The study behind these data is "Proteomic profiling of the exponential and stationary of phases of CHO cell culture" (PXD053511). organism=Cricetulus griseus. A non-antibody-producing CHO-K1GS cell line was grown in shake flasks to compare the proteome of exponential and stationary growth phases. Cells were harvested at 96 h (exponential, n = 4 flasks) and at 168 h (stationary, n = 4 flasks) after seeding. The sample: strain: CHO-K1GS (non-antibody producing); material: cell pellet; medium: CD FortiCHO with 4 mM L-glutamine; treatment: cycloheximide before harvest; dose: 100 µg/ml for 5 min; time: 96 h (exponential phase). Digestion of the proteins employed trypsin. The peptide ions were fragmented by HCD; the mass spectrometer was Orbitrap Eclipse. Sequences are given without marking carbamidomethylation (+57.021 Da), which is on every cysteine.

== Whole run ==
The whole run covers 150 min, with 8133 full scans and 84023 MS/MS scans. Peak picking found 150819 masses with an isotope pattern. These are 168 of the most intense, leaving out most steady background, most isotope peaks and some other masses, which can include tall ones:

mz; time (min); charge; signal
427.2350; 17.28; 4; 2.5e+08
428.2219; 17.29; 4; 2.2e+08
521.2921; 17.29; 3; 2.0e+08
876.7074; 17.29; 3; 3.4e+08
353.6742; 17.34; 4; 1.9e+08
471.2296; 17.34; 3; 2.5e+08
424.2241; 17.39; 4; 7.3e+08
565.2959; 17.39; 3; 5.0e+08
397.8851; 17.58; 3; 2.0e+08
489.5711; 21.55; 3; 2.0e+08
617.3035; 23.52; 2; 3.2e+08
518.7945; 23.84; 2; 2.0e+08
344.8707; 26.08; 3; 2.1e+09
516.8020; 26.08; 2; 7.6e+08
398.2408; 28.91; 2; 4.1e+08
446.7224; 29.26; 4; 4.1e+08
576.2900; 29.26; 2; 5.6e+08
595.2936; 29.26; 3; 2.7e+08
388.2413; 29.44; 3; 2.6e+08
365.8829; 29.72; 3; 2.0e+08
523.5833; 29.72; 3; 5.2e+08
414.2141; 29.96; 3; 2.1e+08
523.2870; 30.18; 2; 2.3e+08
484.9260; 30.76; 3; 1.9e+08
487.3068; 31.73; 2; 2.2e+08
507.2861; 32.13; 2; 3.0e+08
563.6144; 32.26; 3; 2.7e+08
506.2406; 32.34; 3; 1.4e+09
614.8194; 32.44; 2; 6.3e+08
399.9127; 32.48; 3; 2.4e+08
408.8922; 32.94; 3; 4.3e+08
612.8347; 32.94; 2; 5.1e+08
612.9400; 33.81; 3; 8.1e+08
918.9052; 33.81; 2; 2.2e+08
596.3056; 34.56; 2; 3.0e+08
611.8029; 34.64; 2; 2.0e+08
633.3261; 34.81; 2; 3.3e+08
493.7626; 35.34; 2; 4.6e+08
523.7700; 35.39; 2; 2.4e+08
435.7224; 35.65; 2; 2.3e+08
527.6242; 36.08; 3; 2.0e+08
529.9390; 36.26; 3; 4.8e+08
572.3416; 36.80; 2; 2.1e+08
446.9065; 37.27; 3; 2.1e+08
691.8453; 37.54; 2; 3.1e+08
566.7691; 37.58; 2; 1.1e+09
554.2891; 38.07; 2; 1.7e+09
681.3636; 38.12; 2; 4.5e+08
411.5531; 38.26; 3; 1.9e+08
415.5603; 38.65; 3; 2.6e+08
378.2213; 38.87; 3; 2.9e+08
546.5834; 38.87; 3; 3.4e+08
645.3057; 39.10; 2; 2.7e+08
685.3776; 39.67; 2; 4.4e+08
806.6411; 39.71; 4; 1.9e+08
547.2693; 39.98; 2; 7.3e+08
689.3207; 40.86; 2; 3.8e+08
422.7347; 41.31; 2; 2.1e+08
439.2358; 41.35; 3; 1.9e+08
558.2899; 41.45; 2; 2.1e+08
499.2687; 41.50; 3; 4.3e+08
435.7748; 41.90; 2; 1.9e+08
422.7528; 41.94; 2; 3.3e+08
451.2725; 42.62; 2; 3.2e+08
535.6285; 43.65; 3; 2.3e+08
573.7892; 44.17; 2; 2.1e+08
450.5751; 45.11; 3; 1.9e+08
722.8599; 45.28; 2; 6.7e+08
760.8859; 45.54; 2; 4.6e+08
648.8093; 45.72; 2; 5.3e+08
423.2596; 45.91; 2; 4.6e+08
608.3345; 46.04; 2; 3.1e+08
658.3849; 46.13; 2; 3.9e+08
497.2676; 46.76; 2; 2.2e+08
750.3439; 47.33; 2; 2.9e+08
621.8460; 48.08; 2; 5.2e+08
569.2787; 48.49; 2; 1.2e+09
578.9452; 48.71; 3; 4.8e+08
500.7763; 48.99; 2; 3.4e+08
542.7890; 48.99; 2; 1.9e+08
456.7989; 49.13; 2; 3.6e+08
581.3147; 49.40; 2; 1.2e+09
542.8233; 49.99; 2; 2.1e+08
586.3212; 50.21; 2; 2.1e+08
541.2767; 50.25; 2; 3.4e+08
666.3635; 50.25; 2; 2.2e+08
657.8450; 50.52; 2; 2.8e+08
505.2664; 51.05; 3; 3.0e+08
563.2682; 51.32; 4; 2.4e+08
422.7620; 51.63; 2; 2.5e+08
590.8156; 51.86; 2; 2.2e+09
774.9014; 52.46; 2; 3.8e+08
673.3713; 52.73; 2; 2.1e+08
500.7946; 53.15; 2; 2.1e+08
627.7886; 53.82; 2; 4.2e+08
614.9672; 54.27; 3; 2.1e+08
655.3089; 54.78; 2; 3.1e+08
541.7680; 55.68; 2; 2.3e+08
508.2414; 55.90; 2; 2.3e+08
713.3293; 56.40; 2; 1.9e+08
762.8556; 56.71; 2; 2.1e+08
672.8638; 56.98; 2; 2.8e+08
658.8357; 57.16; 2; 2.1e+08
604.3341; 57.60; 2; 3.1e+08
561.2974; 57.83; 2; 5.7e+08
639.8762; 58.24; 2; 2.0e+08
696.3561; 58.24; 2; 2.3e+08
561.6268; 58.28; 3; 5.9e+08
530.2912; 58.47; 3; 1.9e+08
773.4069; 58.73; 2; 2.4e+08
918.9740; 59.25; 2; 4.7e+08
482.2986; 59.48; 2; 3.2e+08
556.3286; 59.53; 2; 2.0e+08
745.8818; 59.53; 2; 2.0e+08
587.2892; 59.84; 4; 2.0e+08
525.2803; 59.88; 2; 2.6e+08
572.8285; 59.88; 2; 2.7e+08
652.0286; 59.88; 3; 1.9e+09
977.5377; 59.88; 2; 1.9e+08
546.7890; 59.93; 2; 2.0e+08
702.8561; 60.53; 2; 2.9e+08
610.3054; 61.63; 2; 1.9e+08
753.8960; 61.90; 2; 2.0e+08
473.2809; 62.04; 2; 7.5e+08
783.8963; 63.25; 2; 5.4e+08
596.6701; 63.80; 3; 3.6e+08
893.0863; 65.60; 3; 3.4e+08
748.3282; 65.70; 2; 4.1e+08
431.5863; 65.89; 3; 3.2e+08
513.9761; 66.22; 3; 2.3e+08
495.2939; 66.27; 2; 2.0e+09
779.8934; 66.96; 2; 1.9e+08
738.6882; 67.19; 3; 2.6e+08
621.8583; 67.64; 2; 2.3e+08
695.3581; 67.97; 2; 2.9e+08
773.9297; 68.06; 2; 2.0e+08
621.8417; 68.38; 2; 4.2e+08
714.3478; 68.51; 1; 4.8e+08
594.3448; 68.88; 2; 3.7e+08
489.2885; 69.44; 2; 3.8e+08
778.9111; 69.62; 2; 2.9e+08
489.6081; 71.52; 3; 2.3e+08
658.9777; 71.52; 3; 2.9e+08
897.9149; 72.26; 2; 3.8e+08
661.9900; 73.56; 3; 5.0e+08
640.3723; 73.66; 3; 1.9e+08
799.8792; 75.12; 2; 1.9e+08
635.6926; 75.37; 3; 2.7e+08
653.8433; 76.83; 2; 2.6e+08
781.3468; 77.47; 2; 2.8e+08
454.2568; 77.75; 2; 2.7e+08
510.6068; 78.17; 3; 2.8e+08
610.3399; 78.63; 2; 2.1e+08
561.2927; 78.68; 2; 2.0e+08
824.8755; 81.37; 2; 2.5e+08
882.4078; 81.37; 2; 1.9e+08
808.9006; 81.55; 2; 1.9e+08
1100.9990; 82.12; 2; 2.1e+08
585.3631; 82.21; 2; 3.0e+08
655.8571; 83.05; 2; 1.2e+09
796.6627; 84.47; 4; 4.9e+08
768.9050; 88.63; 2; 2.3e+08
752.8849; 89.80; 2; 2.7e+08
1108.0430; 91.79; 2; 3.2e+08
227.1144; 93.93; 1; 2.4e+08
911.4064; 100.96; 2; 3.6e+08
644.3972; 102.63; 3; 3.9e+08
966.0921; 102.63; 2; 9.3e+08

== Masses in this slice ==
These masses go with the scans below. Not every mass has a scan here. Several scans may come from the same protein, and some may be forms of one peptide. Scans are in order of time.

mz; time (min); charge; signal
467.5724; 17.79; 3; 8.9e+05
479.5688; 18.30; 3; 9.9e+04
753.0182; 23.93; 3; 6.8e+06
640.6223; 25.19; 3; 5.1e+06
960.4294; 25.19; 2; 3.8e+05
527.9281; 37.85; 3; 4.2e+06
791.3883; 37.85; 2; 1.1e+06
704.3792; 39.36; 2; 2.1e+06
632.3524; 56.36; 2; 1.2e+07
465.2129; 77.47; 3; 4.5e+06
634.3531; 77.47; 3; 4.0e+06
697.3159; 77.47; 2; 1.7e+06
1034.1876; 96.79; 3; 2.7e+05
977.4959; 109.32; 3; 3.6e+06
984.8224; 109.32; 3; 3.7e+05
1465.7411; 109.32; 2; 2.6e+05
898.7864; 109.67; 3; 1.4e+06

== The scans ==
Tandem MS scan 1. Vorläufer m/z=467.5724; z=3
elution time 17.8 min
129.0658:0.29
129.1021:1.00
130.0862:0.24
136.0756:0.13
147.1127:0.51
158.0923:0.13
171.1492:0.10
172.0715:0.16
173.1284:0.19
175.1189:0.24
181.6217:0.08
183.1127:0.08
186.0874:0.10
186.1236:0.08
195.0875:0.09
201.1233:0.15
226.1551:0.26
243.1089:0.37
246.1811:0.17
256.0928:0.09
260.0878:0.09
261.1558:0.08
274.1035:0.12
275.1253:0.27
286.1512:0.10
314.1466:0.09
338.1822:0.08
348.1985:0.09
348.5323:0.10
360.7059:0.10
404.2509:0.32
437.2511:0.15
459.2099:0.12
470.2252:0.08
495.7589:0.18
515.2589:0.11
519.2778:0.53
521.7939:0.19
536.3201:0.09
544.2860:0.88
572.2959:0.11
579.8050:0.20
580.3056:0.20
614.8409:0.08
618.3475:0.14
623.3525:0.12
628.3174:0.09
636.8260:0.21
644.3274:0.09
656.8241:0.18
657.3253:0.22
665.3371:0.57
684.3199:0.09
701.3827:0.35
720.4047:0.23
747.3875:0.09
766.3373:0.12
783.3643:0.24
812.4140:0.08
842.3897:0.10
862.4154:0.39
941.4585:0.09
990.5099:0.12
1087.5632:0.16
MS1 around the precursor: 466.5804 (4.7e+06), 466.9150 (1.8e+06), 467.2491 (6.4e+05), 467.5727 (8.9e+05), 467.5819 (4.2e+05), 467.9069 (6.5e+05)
Candidates, best first:
  AGNAPKDEVDSAVK (prob. 99%)
Source protein: Tryptophan--tRNA ligase, cytoplasmic (Wars1, A0A8C2MNR7)
Peak annotations:
129.0658:0.29 b2
129.1021:1.00 y1-H2O
130.0862:0.24 y1-NH3
136.0756:0.13 ?
147.1127:0.51 y1
158.0923:0.13 internal NA-CO
171.1492:0.10 ?
172.0715:0.16 internal GN
173.1284:0.19 ?
175.1189:0.24 ?
181.6217:0.08 ?
183.1127:0.08 ?
186.0874:0.10 internal NA
186.1236:0.08 ?
195.0875:0.09 ?
201.1233:0.15 ?
226.1551:0.26 internal PK
243.1089:0.37 b3
246.1811:0.17 y2
256.0928:0.09 internal DSA-H2O
260.0878:0.09 ?
261.1558:0.08 ?
274.1035:0.12 internal DSA
275.1253:0.27 ?
286.1512:0.10 a4
314.1466:0.09 b4
338.1822:0.08 ?
348.1985:0.09 ?
348.5323:0.10 ?
360.7059:0.10 ?
404.2509:0.32 y4
437.2511:0.15 ?
459.2099:0.12 ?
470.2252:0.08 internal PKDE
495.7589:0.18 y9++
515.2589:0.11 ?
519.2778:0.53 y5
521.7939:0.19 ?
536.3201:0.09 ?
544.2860:0.88 y10++
572.2959:0.11 ?
579.8050:0.20 y11++
580.3056:0.20 y11++ 13C
614.8409:0.08 ?
618.3475:0.14 y6
623.3525:0.12 ?
628.3174:0.09 y12-NH3++
636.8260:0.21 y12++
644.3274:0.09 ?
656.8241:0.18 y13-NH3++
657.3253:0.22 y13-NH3++ 13C
665.3371:0.57 y13++
684.3199:0.09 internal PKDEVD
701.3827:0.35 ?
720.4047:0.23 ?
747.3875:0.09 y7
766.3373:0.12 b8-NH3
783.3643:0.24 b8
812.4140:0.08 ?
842.3897:0.10 ?
862.4154:0.39 y8
941.4585:0.09 ?
990.5099:0.12 y9
1087.5632:0.16 y10
Probable co-eluting peptide: HHPSIQPTLEGGK/3 at m/z 467.58, with y3 261.1558, b2 275.1253, b4 459.2099, b5 572.2959, y7 701.3827

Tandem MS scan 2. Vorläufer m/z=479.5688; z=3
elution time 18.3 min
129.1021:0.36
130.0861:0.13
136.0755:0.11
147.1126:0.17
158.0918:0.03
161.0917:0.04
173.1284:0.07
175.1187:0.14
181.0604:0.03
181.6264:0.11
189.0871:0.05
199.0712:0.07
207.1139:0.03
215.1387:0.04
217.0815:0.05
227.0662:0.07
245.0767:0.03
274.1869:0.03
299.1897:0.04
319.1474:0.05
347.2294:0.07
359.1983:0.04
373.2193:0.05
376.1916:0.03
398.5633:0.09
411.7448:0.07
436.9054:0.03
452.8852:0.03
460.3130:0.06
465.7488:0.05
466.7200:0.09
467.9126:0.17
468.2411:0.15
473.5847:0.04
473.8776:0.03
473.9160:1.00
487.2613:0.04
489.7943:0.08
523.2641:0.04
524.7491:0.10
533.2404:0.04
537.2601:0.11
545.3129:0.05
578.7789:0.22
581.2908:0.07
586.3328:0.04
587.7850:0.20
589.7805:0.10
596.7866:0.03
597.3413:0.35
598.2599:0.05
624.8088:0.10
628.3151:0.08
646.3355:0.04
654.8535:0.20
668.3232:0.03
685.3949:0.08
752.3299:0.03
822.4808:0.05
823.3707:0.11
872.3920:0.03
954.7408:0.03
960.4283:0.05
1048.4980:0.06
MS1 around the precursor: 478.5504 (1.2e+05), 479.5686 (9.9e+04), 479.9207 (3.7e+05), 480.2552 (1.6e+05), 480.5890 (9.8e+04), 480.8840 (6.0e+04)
Candidates, best first:
  TSSLTDDSKEPTR (prob. 90%)
Source protein: p21-activated protein kinase-interacting protein 1 (Pak1ip1, G3HST8)
Peak annotations:
129.1021:0.36 ?
130.0861:0.13 ?
136.0755:0.11 ?
147.1126:0.17 ?
158.0918:0.03 y1-NH3
161.0917:0.04 a2
173.1284:0.07 ?
175.1187:0.14 y1
181.0604:0.03 ?
181.6264:0.11 ?
189.0871:0.05 b2
199.0712:0.07 ?
207.1139:0.03 ?
215.1387:0.04 ?
217.0815:0.05 ?
227.0662:0.07 ?
245.0767:0.03 ?
274.1869:0.03 ?
299.1897:0.04 ?
319.1474:0.05 ?
347.2294:0.07 ?
359.1983:0.04 y6++
373.2193:0.05 y3
376.1916:0.03 ?
398.5633:0.09 ?
411.7448:0.07 ?
436.9054:0.03 ?
452.8852:0.03 ?
460.3130:0.06 ?
465.7488:0.05 ?
466.7200:0.09 ?
467.9126:0.17 ?
468.2411:0.15 ?
473.5847:0.04 ?
473.8776:0.03 ?
473.9160:1.00 ?
487.2613:0.04 ?
489.7943:0.08 ?
523.2641:0.04 ?
524.7491:0.10 y9++
533.2404:0.04 ?
537.2601:0.11 ?
545.3129:0.05 ?
578.7789:0.22 ?
581.2908:0.07 y10++
586.3328:0.04 ?
587.7850:0.20 ?
589.7805:0.10 ?
596.7866:0.03 ?
597.3413:0.35 ?
598.2599:0.05 ?
624.8088:0.10 y11++
628.3151:0.08 ?
646.3355:0.04 ?
654.8535:0.20 ?
668.3232:0.03 y12++
685.3949:0.08 ?
752.3299:0.03 ?
822.4808:0.05 ?
823.3707:0.11 ?
872.3920:0.03 ?
954.7408:0.03 ?
960.4283:0.05 ?
1048.4980:0.06 y9

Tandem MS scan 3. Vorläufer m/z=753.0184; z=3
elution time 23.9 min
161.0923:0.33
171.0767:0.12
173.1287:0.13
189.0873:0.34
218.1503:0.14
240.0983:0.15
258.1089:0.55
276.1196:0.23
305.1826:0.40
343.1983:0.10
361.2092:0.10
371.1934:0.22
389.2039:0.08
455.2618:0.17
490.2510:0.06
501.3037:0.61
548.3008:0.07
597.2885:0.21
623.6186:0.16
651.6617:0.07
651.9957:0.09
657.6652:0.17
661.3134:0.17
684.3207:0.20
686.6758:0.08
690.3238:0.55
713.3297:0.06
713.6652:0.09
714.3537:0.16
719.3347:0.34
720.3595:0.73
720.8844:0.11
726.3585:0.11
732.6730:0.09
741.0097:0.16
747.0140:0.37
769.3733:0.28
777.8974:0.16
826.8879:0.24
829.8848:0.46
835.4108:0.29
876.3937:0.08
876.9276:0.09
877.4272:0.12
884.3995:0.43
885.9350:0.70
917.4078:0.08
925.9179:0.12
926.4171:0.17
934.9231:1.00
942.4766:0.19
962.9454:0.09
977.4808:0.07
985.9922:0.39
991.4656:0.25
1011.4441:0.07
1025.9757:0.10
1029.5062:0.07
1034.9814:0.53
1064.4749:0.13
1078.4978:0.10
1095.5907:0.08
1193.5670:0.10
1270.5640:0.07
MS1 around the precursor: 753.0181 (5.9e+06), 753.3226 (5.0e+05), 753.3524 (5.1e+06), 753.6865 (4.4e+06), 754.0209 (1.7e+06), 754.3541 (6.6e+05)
Against scan 2, the neutral mass is about 820.35 Da heavier. Recurring here: that scan's b2. Moved by the same mass, divided by the ion's charge: scan 2's y3 to 1193.5670 (y11 here), y6++ to 769.3733 (y14++ here), y9++ to 934.9231 (y17++ here), y10++ to 991.4656 (y18++ here), y11++ to 1034.9814 (y19++ here).
Candidates, best first:
  TSSLTDDSKEPTRGNS(ph)PVSAK (prob. 60%)
  TSSLTDDSKEPT(ph)RGNSPVSAK (prob. 35%)
Same sequence; the site is what is uncertain.
Source protein: p21-activated protein kinase-interacting protein 1 (Pak1ip1, G3HST8)
Peak annotations (first sequence):
161.0923:0.33 a2
171.0767:0.12 b2-H2O
173.1287:0.13 ?
189.0873:0.34 b2
218.1503:0.14 y2
240.0983:0.15 ?
258.1089:0.55 b3-H2O
276.1196:0.23 b3
305.1826:0.40 y3
343.1983:0.10 ?
361.2092:0.10 a4
371.1934:0.22 b4-H2O
389.2039:0.08 b4
455.2618:0.17 ?
490.2510:0.06 b5
501.3037:0.61 y5
548.3008:0.07 y11-H3PO4++
597.2885:0.21 y11++
623.6186:0.16 ?
651.6617:0.07 ?
651.9957:0.09 ?
657.6652:0.17 ?
661.3134:0.17 y18+++
684.3207:0.20 ?
686.6758:0.08 ?
690.3238:0.55 y19+++
713.3297:0.06 ?
713.6652:0.09 ?
714.3537:0.16 ?
719.3347:0.34 y20+++
720.3595:0.73 precursor-H3PO4+++
720.8844:0.11 ?
726.3585:0.11 ?
732.6730:0.09 ?
741.0097:0.16 ?
747.0140:0.37 precursor-H2O+++
769.3733:0.28 y14++
777.8974:0.16 y15-H3PO4++
826.8879:0.24 y15++
829.8848:0.46 b16-H3PO4++
835.4108:0.29 y16-H3PO4++
876.3937:0.08 ?
876.9276:0.09 ?
877.4272:0.12 ?
884.3995:0.43 y16++
885.9350:0.70 y17-H3PO4++
917.4078:0.08 ?
925.9179:0.12 y17-H2O++
926.4171:0.17 y17-NH3++
934.9231:1.00 y17++
942.4766:0.19 y18-H3PO4++
962.9454:0.09 ?
977.4808:0.07 ?
985.9922:0.39 y19-H3PO4++
991.4656:0.25 y18++
1011.4441:0.07 b19-H2O++
1025.9757:0.10 y19-H2O++
1029.5062:0.07 y20-H3PO4++
1034.9814:0.53 y19++
1064.4749:0.13 b10
1078.4978:0.10 y20++
1095.5907:0.08 y11-H3PO4
1193.5670:0.10 y11
1270.5640:0.07 ?

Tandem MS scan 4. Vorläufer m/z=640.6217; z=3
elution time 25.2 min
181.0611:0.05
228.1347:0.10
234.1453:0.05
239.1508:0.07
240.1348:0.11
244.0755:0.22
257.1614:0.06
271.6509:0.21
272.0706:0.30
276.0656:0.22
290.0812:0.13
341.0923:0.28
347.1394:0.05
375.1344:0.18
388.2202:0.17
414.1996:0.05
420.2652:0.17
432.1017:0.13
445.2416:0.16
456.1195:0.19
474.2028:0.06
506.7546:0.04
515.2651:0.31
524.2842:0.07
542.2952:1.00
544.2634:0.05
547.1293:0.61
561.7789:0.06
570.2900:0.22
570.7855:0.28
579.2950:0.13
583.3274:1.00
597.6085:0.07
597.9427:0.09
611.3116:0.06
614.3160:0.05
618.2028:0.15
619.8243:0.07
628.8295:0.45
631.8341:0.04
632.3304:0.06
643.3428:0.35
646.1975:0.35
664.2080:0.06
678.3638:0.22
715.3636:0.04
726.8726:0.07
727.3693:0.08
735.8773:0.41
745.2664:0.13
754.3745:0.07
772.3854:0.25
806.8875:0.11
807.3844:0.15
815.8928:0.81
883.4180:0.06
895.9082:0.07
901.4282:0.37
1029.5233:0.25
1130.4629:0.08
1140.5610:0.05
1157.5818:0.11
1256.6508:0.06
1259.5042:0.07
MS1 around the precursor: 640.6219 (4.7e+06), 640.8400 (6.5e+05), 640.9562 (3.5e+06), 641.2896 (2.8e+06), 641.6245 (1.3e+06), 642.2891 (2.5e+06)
Candidates, best first:
  ECCDVVQKEETPGPGSK (prob. 99%)
Source protein: p21-activated protein kinase-interacting protein 1 (Pak1ip1, G3HST8)
Peak annotations:
181.0611:0.05 ?
228.1347:0.10 internal VQ
234.1453:0.05 y2
239.1508:0.07 ?
240.1348:0.11 ?
244.0755:0.22 ?
257.1614:0.06 internal QK
271.6509:0.21 y6++
272.0706:0.30 b2-H2O
276.0656:0.22 internal CD
290.0812:0.13 b2
341.0923:0.28 ?
347.1394:0.05 ?
375.1344:0.18 internal CDV
388.2202:0.17 y4
414.1996:0.05 ?
420.2652:0.17 ?
432.1017:0.13 b3-H2O
445.2416:0.16 y5
456.1195:0.19 ?
474.2028:0.06 internal CDVV
506.7546:0.04 y10-NH3++
515.2651:0.31 y10++
524.2842:0.07 y6-H2O
542.2952:1.00 y6
544.2634:0.05 y15+++
547.1293:0.61 b4-H2O
561.7789:0.06 ?
570.2900:0.22 y11-H2O++
570.7855:0.28 y11-NH3++
579.2950:0.13 y11++
583.3274:1.00 ?
597.6085:0.07 y16+++
597.9427:0.09 y16+++ 13C
611.3116:0.06 ?
614.3160:0.05 ?
618.2028:0.15 ?
619.8243:0.07 y12-H2O++
628.8295:0.45 y12++
631.8341:0.04 ?
632.3304:0.06 ?
643.3428:0.35 y7
646.1975:0.35 b5-H2O
664.2080:0.06 b5
678.3638:0.22 y13++
715.3636:0.04 ?
726.8726:0.07 y14-H2O++
727.3693:0.08 y14-NH3++
735.8773:0.41 y14++
745.2664:0.13 b6-H2O
754.3745:0.07 y8-H2O
772.3854:0.25 y8
806.8875:0.11 y15-H2O++
807.3844:0.15 y15-NH3++
815.8928:0.81 y15++
883.4180:0.06 y9-H2O
895.9082:0.07 y16++
901.4282:0.37 y9
1029.5233:0.25 y10
1130.4629:0.08 b9-H2O
1140.5610:0.05 y11-NH3
1157.5818:0.11 y11
1256.6508:0.06 y12
1259.5042:0.07 b10-H2O

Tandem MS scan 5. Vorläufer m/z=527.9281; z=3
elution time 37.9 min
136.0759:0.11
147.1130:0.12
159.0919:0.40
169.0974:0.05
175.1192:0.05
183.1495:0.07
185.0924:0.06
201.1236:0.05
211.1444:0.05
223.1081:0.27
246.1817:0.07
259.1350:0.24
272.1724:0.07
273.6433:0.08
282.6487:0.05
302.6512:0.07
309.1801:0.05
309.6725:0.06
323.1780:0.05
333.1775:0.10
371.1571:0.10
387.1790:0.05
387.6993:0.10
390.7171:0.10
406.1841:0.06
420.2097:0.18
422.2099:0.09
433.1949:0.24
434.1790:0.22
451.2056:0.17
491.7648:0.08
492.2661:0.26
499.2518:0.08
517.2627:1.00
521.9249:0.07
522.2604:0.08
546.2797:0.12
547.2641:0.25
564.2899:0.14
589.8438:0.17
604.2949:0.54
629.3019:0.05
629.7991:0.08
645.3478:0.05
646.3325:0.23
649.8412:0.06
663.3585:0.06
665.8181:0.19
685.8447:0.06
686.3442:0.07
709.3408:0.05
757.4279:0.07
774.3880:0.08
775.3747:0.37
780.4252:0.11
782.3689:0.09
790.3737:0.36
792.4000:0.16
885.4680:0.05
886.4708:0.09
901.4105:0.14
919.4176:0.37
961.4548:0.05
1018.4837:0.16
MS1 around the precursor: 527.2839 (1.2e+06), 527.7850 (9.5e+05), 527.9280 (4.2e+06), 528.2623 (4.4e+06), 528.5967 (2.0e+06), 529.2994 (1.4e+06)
Candidates, best first:
  QNAHIVEWSPSGEK (prob. 99%)
Source protein: p21-activated protein kinase-interacting protein 1 (Pak1ip1, G3HST8)
Peak annotations:
136.0759:0.11 ?
147.1130:0.12 y1
159.0919:0.40 Imm-W
169.0974:0.05 ?
175.1192:0.05 ?
183.1495:0.07 ?
185.0924:0.06 internal SP
201.1236:0.05 ?
211.1444:0.05 ?
223.1081:0.27 ?
246.1817:0.07 ?
259.1350:0.24 y5++
272.1724:0.07 ?
273.6433:0.08 b5-H2O++
282.6487:0.05 b5++
302.6512:0.07 y6++
309.1801:0.05 ?
309.6725:0.06 ?
323.1780:0.05 b6-H2O++
333.1775:0.10 y3
371.1571:0.10 internal PSGE
387.1790:0.05 y7-NH3++
387.6993:0.10 b7-H2O++
390.7171:0.10 ?
406.1841:0.06 ?
420.2097:0.18 y4
422.2099:0.09 ?
433.1949:0.24 b4-H2O
434.1790:0.22 b4-NH3
451.2056:0.17 b4
491.7648:0.08 ?
492.2661:0.26 ?
499.2518:0.08 y5-H2O
517.2627:1.00 y5
521.9249:0.07 precursor-H2O+++
522.2604:0.08 precursor-H2O+++ 13C
546.2797:0.12 b5-H2O
547.2641:0.25 b5-NH3
564.2899:0.14 b5
589.8438:0.17 ?
604.2949:0.54 y6
629.3019:0.05 ?
629.7991:0.08 ?
645.3478:0.05 b6-H2O
646.3325:0.23 b6-NH3
649.8412:0.06 ?
663.3585:0.06 b6
665.8181:0.19 ?
685.8447:0.06 ?
686.3442:0.07 ?
709.3408:0.05 ?
757.4279:0.07 ?
774.3880:0.08 b7-H2O
775.3747:0.37 b7-NH3
780.4252:0.11 ?
782.3689:0.09 ?
790.3737:0.36 y7
792.4000:0.16 b7
885.4680:0.05 ?
886.4708:0.09 ?
901.4105:0.14 y8-H2O
919.4176:0.37 y8
961.4548:0.05 b8-NH3
1018.4837:0.16 y9

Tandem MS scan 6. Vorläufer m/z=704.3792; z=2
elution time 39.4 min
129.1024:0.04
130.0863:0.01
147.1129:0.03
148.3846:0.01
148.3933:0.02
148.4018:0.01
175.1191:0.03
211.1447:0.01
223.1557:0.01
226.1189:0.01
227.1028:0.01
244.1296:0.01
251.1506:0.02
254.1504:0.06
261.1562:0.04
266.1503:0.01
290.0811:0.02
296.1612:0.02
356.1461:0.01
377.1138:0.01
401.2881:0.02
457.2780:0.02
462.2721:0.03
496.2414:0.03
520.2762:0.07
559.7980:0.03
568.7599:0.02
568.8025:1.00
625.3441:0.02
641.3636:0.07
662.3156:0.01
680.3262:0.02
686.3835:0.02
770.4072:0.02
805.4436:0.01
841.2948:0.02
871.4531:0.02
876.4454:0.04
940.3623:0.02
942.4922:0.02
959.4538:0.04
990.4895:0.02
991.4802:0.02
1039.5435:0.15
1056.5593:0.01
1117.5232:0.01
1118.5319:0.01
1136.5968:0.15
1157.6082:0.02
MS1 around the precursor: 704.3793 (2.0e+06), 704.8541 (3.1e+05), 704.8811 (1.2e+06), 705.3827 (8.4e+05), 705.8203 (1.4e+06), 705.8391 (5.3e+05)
Candidates, best first:
  ASLPPATEPSPVNK (prob. 99%)
Source protein: p21-activated protein kinase-interacting protein 1 (Pak1ip1, G3HST8)
Peak annotations:
129.1024:0.04 y1-H2O
130.0863:0.01 y1-NH3
147.1129:0.03 y1
148.3846:0.01 ?
148.3933:0.02 ?
148.4018:0.01 ?
175.1191:0.03 ?
211.1447:0.01 internal LP
223.1557:0.01 ?
226.1189:0.01 ?
227.1028:0.01 internal EP
244.1296:0.01 y2-NH3
251.1506:0.02 ?
254.1504:0.06 b3-H2O
261.1562:0.04 y2
266.1503:0.01 internal PPA
290.0811:0.02 ?
296.1612:0.02 ?
356.1461:0.01 ?
377.1138:0.01 ?
401.2881:0.02 ?
457.2780:0.02 y4
462.2721:0.03 ?
496.2414:0.03 internal PPATE
520.2762:0.07 y10++
559.7980:0.03 y11-H2O++
568.7599:0.02 ?
568.8025:1.00 y11++
625.3441:0.02 y12++
641.3636:0.07 y6
662.3156:0.01 ?
680.3262:0.02 ?
686.3835:0.02 ?
770.4072:0.02 y7
805.4436:0.01 ?
841.2948:0.02 ?
871.4531:0.02 y8
876.4454:0.04 ?
940.3623:0.02 ?
942.4922:0.02 y9
959.4538:0.04 ?
990.4895:0.02 ?
991.4802:0.02 ?
1039.5435:0.15 y10
1056.5593:0.01 ?
1117.5232:0.01 ?
1118.5319:0.01 ?
1136.5968:0.15 y11
1157.6082:0.02 ?

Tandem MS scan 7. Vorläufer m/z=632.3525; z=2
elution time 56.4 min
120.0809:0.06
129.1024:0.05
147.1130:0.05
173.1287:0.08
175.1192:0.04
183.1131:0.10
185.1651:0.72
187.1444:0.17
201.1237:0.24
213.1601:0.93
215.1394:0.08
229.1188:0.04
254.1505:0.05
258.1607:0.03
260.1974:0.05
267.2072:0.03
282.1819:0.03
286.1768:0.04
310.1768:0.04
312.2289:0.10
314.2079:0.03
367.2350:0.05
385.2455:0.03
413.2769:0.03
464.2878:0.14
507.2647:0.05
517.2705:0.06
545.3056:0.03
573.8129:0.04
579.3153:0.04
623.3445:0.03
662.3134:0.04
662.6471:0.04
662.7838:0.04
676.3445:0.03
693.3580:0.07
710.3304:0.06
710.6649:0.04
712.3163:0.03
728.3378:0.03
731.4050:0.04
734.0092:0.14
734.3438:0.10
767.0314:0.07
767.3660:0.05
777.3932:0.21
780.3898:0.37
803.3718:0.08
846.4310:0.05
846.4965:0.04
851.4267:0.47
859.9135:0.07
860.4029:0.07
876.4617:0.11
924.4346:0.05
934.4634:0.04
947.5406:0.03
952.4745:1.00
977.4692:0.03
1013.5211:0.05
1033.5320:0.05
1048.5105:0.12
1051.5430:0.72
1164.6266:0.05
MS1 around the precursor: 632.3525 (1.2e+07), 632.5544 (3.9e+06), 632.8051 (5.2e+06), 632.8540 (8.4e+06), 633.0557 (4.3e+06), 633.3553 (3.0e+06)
Candidates, best first:
  VLVTASNDGFIK (prob. 99%)
Source protein: p21-activated protein kinase-interacting protein 1 (Pak1ip1, G3HST8)
Peak annotations:
120.0809:0.06 Imm-F
129.1024:0.05 y1-H2O
147.1130:0.05 y1
173.1287:0.08 internal VT-CO
175.1192:0.04 ?
183.1131:0.10 internal VT-H2O
185.1651:0.72 a2
187.1444:0.17 ?
201.1237:0.24 internal VT
213.1601:0.93 b2
215.1394:0.08 ?
229.1188:0.04 ?
254.1505:0.05 ?
258.1607:0.03 ?
260.1974:0.05 y2
267.2072:0.03 ?
282.1819:0.03 ?
286.1768:0.04 ?
310.1768:0.04 ?
312.2289:0.10 b3
314.2079:0.03 internal LVT
367.2350:0.05 ?
385.2455:0.03 internal LVTA
413.2769:0.03 b4
464.2878:0.14 y4
507.2647:0.05 ?
517.2705:0.06 y10-H2O++
545.3056:0.03 ?
573.8129:0.04 y11-H2O++
579.3153:0.04 y5
623.3445:0.03 precursor-H2O++
662.3134:0.04 ?
662.6471:0.04 ?
662.7838:0.04 ?
676.3445:0.03 ?
693.3580:0.07 y6
710.3304:0.06 ?
710.6649:0.04 ?
712.3163:0.03 ?
728.3378:0.03 ?
731.4050:0.04 ?
734.0092:0.14 ?
734.3438:0.10 ?
767.0314:0.07 ?
767.3660:0.05 ?
777.3932:0.21 ?
780.3898:0.37 y7
803.3718:0.08 ?
846.4310:0.05 ?
846.4965:0.04 ?
851.4267:0.47 y8
859.9135:0.07 ?
860.4029:0.07 ?
876.4617:0.11 ?
924.4346:0.05 ?
934.4634:0.04 y9-H2O
947.5406:0.03 ?
952.4745:1.00 y9
977.4692:0.03 ?
1013.5211:0.05 ?
1033.5320:0.05 y10-H2O
1048.5105:0.12 ?
1051.5430:0.72 y10
1164.6266:0.05 y11
Probable co-eluting peptide: EVVAGSHELGQDYEHVTMLQER/4 at m/z 632.55, with y1 175.1192, b2 229.1188, y4 545.3056, y5 676.3445, y6 777.3932, y7 876.4617, y8 1013.5211

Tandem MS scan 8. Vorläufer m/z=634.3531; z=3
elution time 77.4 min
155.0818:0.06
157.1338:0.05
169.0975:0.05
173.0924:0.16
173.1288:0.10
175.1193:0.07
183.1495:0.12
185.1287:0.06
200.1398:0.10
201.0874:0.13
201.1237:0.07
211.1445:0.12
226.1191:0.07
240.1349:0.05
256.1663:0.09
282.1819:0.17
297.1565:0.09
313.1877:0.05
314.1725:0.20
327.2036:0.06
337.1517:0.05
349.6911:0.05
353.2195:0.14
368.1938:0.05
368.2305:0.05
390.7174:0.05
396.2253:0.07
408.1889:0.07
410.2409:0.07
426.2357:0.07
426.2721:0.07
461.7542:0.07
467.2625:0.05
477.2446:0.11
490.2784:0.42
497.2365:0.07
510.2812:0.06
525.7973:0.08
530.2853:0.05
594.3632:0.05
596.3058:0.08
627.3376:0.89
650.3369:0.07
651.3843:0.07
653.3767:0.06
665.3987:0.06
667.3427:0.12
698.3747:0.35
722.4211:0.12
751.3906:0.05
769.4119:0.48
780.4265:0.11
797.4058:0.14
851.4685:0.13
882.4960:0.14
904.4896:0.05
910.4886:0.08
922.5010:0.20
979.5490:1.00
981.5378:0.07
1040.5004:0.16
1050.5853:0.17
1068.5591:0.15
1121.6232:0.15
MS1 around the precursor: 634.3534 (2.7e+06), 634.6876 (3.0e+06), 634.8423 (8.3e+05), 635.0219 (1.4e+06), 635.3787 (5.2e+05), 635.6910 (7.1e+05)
Candidates, best first: none found

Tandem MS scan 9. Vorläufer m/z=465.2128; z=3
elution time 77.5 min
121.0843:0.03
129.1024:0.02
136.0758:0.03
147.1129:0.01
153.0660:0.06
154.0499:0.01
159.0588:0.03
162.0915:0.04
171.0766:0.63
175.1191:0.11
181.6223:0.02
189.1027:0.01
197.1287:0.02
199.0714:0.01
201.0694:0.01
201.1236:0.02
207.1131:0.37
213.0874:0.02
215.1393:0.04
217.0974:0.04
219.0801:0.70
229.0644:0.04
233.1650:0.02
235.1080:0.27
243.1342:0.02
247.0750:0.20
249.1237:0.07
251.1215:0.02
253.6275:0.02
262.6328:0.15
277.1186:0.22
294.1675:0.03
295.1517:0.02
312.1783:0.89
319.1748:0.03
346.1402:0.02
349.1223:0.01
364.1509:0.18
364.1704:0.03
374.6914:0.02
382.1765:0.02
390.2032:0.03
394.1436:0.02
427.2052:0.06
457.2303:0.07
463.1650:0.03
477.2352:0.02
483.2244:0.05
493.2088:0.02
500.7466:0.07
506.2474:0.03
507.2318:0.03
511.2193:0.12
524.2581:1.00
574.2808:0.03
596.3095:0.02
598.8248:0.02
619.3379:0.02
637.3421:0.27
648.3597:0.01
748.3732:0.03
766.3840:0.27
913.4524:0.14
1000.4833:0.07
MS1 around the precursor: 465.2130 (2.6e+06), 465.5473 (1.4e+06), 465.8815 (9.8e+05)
Candidates, best first:
  DMFSFEIPDHR (prob. 99%)
Source protein: p21-activated protein kinase-interacting protein 1 (Pak1ip1, G3HST8)
Peak annotations:
121.0843:0.03 ?
129.1024:0.02 ?
136.0758:0.03 ?
147.1129:0.01 ?
153.0660:0.06 ?
154.0499:0.01 ?
159.0588:0.03 ?
162.0915:0.04 ?
171.0766:0.63 ?
175.1191:0.11 y1
181.6223:0.02 ?
189.1027:0.01 ?
197.1287:0.02 ?
199.0714:0.01 ?
201.0694:0.01 ?
201.1236:0.02 ?
207.1131:0.37 internal FS-CO
213.0874:0.02 internal PD
215.1393:0.04 internal EI-CO
217.0974:0.04 internal FS-H2O
219.0801:0.70 a2
229.0644:0.04 b2-H2O
233.1650:0.02 ?
235.1080:0.27 internal FS
243.1342:0.02 internal EI
247.0750:0.20 b2
249.1237:0.07 internal FE-CO
251.1215:0.02 ?
253.6275:0.02 y4-H2O++
262.6328:0.15 y4++
277.1186:0.22 internal FE
294.1675:0.03 y2-H2O
295.1517:0.02 y2-NH3
312.1783:0.89 y2
319.1748:0.03 y5++
346.1402:0.02 internal SFE-H2O
349.1223:0.01 ?
364.1509:0.18 internal SFE
364.1704:0.03 ?
374.6914:0.02 y6-H2O++
382.1765:0.02 internal FSF
390.2032:0.03 internal FEI
394.1436:0.02 b3
427.2052:0.06 y3
457.2303:0.07 y7++
463.1650:0.03 b4-H2O
477.2352:0.02 internal SFEI
483.2244:0.05 ?
493.2088:0.02 ?
500.7466:0.07 y8++
506.2474:0.03 y4-H2O
507.2318:0.03 y4-NH3
511.2193:0.12 internal FSFE
524.2581:1.00 y4
574.2808:0.03 y9++
596.3095:0.02 ?
598.8248:0.02 ?
619.3379:0.02 y5-H2O
637.3421:0.27 y5
648.3597:0.01 ?
748.3732:0.03 y6-H2O
766.3840:0.27 y6
913.4524:0.14 y7
1000.4833:0.07 y8

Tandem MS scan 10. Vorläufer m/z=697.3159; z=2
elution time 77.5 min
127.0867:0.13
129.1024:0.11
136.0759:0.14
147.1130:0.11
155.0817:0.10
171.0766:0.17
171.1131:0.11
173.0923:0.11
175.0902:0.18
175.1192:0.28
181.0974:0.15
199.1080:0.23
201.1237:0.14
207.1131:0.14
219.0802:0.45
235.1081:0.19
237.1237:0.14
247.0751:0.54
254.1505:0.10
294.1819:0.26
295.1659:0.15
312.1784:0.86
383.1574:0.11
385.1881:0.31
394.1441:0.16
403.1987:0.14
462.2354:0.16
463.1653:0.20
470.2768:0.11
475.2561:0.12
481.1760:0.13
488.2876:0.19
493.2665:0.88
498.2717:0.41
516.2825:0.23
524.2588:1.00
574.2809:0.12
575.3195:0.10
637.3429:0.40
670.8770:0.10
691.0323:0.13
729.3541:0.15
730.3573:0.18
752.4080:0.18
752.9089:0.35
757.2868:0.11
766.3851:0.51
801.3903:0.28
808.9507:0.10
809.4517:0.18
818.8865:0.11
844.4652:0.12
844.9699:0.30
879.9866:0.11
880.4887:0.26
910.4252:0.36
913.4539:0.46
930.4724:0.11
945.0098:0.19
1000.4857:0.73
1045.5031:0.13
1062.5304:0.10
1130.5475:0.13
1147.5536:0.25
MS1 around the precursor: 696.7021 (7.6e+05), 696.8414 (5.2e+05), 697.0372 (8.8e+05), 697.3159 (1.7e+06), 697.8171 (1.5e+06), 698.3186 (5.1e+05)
Same neutral mass as scan 9, in a different charge state and at about the same time. The peaks in common include that scan's y1, y2, y4, y5, y6, y7, y8 and y9++.
Candidates, best first:
  DMFSFEIPDHR (prob. 99%)
Source protein: p21-activated protein kinase-interacting protein 1 (Pak1ip1, G3HST8)
Peak annotations:
127.0867:0.13 ?
129.1024:0.11 ?
136.0759:0.14 ?
147.1130:0.11 ?
155.0817:0.10 ?
171.0766:0.17 ?
171.1131:0.11 ?
173.0923:0.11 ?
175.0902:0.18 ?
175.1192:0.28 y1
181.0974:0.15 ?
199.1080:0.23 ?
201.1237:0.14 ?
207.1131:0.14 internal FS-CO
219.0802:0.45 a2
235.1081:0.19 internal FS
237.1237:0.14 ?
247.0751:0.54 b2
254.1505:0.10 ?
294.1819:0.26 ?
295.1659:0.15 ?
312.1784:0.86 y2
383.1574:0.11 ?
385.1881:0.31 ?
394.1441:0.16 b3
403.1987:0.14 ?
462.2354:0.16 ?
463.1653:0.20 b4-H2O
470.2768:0.11 ?
475.2561:0.12 ?
481.1760:0.13 b4
488.2876:0.19 ?
493.2665:0.88 ?
498.2717:0.41 ?
516.2825:0.23 ?
524.2588:1.00 y4
574.2809:0.12 y9++
575.3195:0.10 ?
637.3429:0.40 y5
670.8770:0.10 ?
691.0323:0.13 ?
729.3541:0.15 ?
730.3573:0.18 ?
752.4080:0.18 ?
752.9089:0.35 ?
757.2868:0.11 b6
766.3851:0.51 y6
801.3903:0.28 ?
808.9507:0.10 ?
809.4517:0.18 ?
818.8865:0.11 ?
844.4652:0.12 ?
844.9699:0.30 ?
879.9866:0.11 ?
880.4887:0.26 ?
910.4252:0.36 ?
913.4539:0.46 y7
930.4724:0.11 ?
945.0098:0.19 ?
1000.4857:0.73 y8
1045.5031:0.13 ?
1062.5304:0.10 ?
1130.5475:0.13 ?
1147.5536:0.25 y9

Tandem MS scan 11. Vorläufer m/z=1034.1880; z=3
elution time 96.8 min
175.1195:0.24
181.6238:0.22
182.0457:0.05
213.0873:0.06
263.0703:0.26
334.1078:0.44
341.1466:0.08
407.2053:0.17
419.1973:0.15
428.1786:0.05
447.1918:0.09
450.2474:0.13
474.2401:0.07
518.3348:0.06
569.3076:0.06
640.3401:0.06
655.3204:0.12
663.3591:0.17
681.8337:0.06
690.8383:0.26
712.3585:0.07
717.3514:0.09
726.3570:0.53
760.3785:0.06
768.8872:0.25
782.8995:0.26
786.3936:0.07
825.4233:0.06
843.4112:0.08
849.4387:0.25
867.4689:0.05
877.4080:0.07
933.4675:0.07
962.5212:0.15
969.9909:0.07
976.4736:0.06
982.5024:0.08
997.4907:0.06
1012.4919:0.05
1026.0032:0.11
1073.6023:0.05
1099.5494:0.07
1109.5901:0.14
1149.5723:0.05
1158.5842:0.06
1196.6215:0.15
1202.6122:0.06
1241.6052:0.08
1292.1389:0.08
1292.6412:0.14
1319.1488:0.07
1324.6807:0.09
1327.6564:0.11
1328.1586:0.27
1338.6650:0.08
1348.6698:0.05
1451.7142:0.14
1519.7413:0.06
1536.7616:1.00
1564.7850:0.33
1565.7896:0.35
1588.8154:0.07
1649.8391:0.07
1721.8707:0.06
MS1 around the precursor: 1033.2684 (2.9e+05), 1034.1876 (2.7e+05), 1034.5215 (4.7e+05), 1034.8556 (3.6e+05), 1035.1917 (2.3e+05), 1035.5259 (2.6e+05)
Candidates, best first:
  SYRPGPGAGPGPSAGAALPDQSFLWNVFQR (prob. 99%)
Source protein: Programmed cell death protein 6 (Pdcd6, A0A8C2LMF5)
Peak annotations:
175.1195:0.24 y1
181.6238:0.22 ?
182.0457:0.05 ?
213.0873:0.06 internal PD
263.0703:0.26 ?
334.1078:0.44 ?
341.1466:0.08 internal PDQ
407.2053:0.17 b3
419.1973:0.15 ?
428.1786:0.05 internal PDQS
447.1918:0.09 ?
450.2474:0.13 y3
474.2401:0.07 ?
518.3348:0.06 ?
569.3076:0.06 ?
640.3401:0.06 ?
655.3204:0.12 b15++
663.3591:0.17 y5
681.8337:0.06 b16-H2O++
690.8383:0.26 b16++
712.3585:0.07 ?
717.3514:0.09 b17-H2O++
726.3570:0.53 b17++
760.3785:0.06 y12-NH3++
768.8872:0.25 y12++
782.8995:0.26 b18++
786.3936:0.07 b8
825.4233:0.06 y13++
843.4112:0.08 b9
849.4387:0.25 y6
867.4689:0.05 ?
877.4080:0.07 ?
933.4675:0.07 ?
962.5212:0.15 y7
969.9909:0.07 ?
976.4736:0.06 ?
982.5024:0.08 ?
997.4907:0.06 b11
1012.4919:0.05 ?
1026.0032:0.11 ?
1073.6023:0.05 ?
1099.5494:0.07 ?
1109.5901:0.14 y8
1149.5723:0.05 y22-NH3++
1158.5842:0.06 ?
1196.6215:0.15 y9
1202.6122:0.06 ?
1241.6052:0.08 ?
1292.1389:0.08 ?
1292.6412:0.14 ?
1319.1488:0.07 ?
1324.6807:0.09 y10
1327.6564:0.11 ?
1328.1586:0.27 ?
1338.6650:0.08 y27-H2O++
1348.6698:0.05 ?
1451.7142:0.14 b17
1519.7413:0.06 y12-NH3
1536.7616:1.00 y12
1564.7850:0.33 b18
1565.7896:0.35 b18 13C
1588.8154:0.07 ?
1649.8391:0.07 y13
1721.8707:0.06 ?

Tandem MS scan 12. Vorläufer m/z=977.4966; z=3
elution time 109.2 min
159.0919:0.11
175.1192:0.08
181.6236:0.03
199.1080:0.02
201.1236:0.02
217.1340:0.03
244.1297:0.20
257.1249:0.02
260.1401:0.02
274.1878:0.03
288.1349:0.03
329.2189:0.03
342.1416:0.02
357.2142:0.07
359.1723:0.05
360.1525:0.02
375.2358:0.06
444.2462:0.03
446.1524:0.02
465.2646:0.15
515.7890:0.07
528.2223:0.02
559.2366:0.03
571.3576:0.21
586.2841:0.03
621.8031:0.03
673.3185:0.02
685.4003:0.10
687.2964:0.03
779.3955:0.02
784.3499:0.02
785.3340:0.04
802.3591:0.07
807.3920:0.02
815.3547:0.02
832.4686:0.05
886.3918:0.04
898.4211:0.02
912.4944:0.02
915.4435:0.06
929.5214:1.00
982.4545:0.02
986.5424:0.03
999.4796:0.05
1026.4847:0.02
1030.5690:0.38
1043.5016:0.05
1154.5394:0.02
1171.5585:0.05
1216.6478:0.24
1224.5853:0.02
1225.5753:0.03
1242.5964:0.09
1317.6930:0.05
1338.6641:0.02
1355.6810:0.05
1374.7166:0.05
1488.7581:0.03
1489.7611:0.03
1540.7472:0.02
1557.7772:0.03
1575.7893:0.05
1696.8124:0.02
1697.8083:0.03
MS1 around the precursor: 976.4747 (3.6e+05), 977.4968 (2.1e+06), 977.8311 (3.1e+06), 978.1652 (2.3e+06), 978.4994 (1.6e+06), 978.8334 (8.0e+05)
Candidates, best first:
  SGVISDNELQQALSNGTWTPFNPVTVR (prob. 99%)
Source protein: Programmed cell death protein 6 (Pdcd6, A0A8C2LMF5)
Peak annotations:
159.0919:0.11 Imm-W
175.1192:0.08 y1
181.6236:0.03 ?
199.1080:0.02 internal TP
201.1236:0.02 internal IS
217.1340:0.03 ?
244.1297:0.20 b3
257.1249:0.02 internal QQ
260.1401:0.02 internal TW-CO
274.1878:0.03 y2
288.1349:0.03 internal TW
329.2189:0.03 a4
342.1416:0.02 ?
357.2142:0.07 b4
359.1723:0.05 internal PFN
360.1525:0.02 internal SNGT
375.2358:0.06 y3
444.2462:0.03 b5
446.1524:0.02 internal SDNE
465.2646:0.15 y8++
515.7890:0.07 y9++
528.2223:0.02 ?
559.2366:0.03 ?
571.3576:0.21 y5
586.2841:0.03 ?
621.8031:0.03 ?
673.3185:0.02 b7
685.4003:0.10 y6
687.2964:0.03 ?
779.3955:0.02 y14-H2O++
784.3499:0.02 b8-H2O
785.3340:0.04 b8-NH3
802.3591:0.07 b8
807.3920:0.02 ?
815.3547:0.02 ?
832.4686:0.05 y7
886.3918:0.04 ?
898.4211:0.02 b9-NH3
912.4944:0.02 y8-NH3
915.4435:0.06 b9
929.5214:1.00 y8
982.4545:0.02 ?
986.5424:0.03 ?
999.4796:0.05 ?
1026.4847:0.02 b10-NH3
1030.5690:0.38 y9
1043.5016:0.05 b10
1154.5394:0.02 b11-NH3
1171.5585:0.05 b11
1216.6478:0.24 y10
1224.5853:0.02 b12-H2O
1225.5753:0.03 b12-NH3
1242.5964:0.09 b12
1317.6930:0.05 y11
1338.6641:0.02 b13-NH3
1355.6810:0.05 b13
1374.7166:0.05 y12
1488.7581:0.03 y13
1489.7611:0.03 y13 13C
1540.7472:0.02 ?
1557.7772:0.03 y14-H2O
1575.7893:0.05 y14
1696.8124:0.02 b17-H2O
1697.8083:0.03 b17-NH3

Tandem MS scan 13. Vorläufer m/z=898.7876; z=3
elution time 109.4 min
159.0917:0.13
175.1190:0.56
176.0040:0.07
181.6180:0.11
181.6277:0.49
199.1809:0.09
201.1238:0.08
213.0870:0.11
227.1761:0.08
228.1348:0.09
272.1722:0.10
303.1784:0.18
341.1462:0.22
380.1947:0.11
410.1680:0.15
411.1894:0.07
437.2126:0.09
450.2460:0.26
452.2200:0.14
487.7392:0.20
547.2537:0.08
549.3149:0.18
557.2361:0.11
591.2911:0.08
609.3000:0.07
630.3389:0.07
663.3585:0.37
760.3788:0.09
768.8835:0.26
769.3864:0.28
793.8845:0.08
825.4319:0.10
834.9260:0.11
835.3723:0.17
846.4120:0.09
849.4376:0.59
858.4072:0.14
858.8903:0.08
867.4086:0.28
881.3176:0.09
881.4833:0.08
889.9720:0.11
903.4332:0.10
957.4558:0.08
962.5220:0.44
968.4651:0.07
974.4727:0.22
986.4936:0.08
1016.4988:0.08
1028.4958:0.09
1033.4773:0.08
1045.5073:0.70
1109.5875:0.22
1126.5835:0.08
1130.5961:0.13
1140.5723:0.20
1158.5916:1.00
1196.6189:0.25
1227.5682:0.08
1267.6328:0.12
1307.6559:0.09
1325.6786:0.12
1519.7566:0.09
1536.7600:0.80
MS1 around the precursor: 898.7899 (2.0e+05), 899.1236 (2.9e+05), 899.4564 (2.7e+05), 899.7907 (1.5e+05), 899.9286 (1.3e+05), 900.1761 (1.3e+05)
Against scan 11, the neutral mass is about 406.20 Da lighter. Recurring here: scan 11's y5, y6, y7, y8, y9, y12, y12++ and y13++. Moved by the same mass: scan 11's b8 to 380.1947 (b5 here), b9 to 437.2126 (b6 here), b11 to 591.2911 (b8 here), b17 to 1045.5073 (b14 here), b18 to 1158.5916 (b15 here).
Candidates, best first:
  PGPGAGPGPSAGAALPDQSFLWNVFQR (prob. 99%)
Source protein: Programmed cell death protein 6 (Pdcd6, A0A8C2LMF5)
Peak annotations:
159.0917:0.13 Imm-W
175.1190:0.56 y1
176.0040:0.07 ?
181.6180:0.11 ?
181.6277:0.49 ?
199.1809:0.09 ?
201.1238:0.08 ?
213.0870:0.11 internal PD
227.1761:0.08 ?
228.1348:0.09 ?
272.1722:0.10 ?
303.1784:0.18 y2
341.1462:0.22 internal PDQ
380.1947:0.11 b5
410.1680:0.15 ?
411.1894:0.07 ?
437.2126:0.09 b6
450.2460:0.26 y3
452.2200:0.14 ?
487.7392:0.20 ?
547.2537:0.08 ?
549.3149:0.18 y4
557.2361:0.11 ?
591.2911:0.08 b8
609.3000:0.07 ?
630.3389:0.07 ?
663.3585:0.37 y5
760.3788:0.09 ?
768.8835:0.26 y12++
769.3864:0.28 y12++ 13C
793.8845:0.08 ?
825.4319:0.10 y13++
834.9260:0.11 ?
835.3723:0.17 ?
846.4120:0.09 b11
849.4376:0.59 y6
858.4072:0.14 ?
858.8903:0.08 ?
867.4086:0.28 ?
881.3176:0.09 ?
881.4833:0.08 ?
889.9720:0.11 ?
903.4332:0.10 b12
957.4558:0.08 ?
962.5220:0.44 y7
968.4651:0.07 ?
974.4727:0.22 b13
986.4936:0.08 ?
1016.4988:0.08 ?
1028.4958:0.09 ?
1033.4773:0.08 ?
1045.5073:0.70 b14
1109.5875:0.22 y8
1126.5835:0.08 ?
1130.5961:0.13 a15
1140.5723:0.20 b15-H2O
1158.5916:1.00 b15
1196.6189:0.25 y9
1227.5682:0.08 ?
1267.6328:0.12 ?
1307.6559:0.09 y10-NH3
1325.6786:0.12 ?
1519.7566:0.09 ?
1536.7600:0.80 y12

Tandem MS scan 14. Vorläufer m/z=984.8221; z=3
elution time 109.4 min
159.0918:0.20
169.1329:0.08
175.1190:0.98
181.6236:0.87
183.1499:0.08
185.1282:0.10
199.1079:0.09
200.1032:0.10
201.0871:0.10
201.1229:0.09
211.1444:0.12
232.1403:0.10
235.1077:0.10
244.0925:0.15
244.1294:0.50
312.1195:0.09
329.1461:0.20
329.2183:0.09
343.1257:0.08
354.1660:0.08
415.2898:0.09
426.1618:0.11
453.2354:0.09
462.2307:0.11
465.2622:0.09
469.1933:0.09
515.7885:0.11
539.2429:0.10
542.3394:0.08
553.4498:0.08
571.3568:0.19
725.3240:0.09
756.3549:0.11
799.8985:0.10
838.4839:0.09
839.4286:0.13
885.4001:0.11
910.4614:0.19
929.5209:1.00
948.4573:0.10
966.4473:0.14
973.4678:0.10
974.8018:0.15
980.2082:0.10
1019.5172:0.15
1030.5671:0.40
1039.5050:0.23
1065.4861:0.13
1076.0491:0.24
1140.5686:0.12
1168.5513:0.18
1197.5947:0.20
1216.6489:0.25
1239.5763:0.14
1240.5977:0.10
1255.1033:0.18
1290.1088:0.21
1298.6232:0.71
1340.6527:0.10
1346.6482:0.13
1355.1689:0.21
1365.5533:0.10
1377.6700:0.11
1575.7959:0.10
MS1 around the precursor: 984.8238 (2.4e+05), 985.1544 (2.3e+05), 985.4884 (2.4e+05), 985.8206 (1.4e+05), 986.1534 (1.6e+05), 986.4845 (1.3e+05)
Candidates, best first: not identified

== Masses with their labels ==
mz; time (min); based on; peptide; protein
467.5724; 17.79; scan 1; AGNAPKDEVDSAVK; Wars1
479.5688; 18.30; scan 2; TSSLTDDSKEPTR; Pak1ip1
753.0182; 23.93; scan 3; TSSLTDDSKEPTRGNS(ph)PVSAK (site uncertain); Pak1ip1
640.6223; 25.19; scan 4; ECCDVVQKEETPGPGSK; Pak1ip1
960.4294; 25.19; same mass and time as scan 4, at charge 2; ECCDVVQKEETPGPGSK; Pak1ip1
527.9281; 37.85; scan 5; QNAHIVEWSPSGEK; Pak1ip1
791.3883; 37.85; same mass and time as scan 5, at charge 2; QNAHIVEWSPSGEK; Pak1ip1
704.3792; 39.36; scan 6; ASLPPATEPSPVNK; Pak1ip1
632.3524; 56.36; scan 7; VLVTASNDGFIK; Pak1ip1
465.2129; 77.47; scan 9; DMFSFEIPDHR; Pak1ip1
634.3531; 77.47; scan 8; unknown; -
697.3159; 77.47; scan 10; DMFSFEIPDHR; Pak1ip1
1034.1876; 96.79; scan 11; SYRPGPGAGPGPSAGAALPDQSFLWNVFQR; Pdcd6
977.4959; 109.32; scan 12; SGVISDNELQQALSNGTWTPFNPVTVR; Pdcd6
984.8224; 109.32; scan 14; unknown; -
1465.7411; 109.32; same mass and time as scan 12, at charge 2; SGVISDNELQQALSNGTWTPFNPVTVR; Pdcd6
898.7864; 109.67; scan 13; PGPGAGPGPSAGAALPDQSFLWNVFQR; Pdcd6

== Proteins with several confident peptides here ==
- Scans 2, 3, 4, 5, 6, 7, 9 and 10: 7 peptides of p21-activated protein kinase-interacting protein 1 (Pak1ip1, G3HST8). These scans cover residues 165-178, 250-272, 311-324 and 333-370 of its 385 residues.
- Scans 11, 12 and 13: 3 peptides of Programmed cell death protein 6 (Pdcd6, A0A8C2LMF5). These scans cover residues 5-34 and 40-66 of its 191 residues.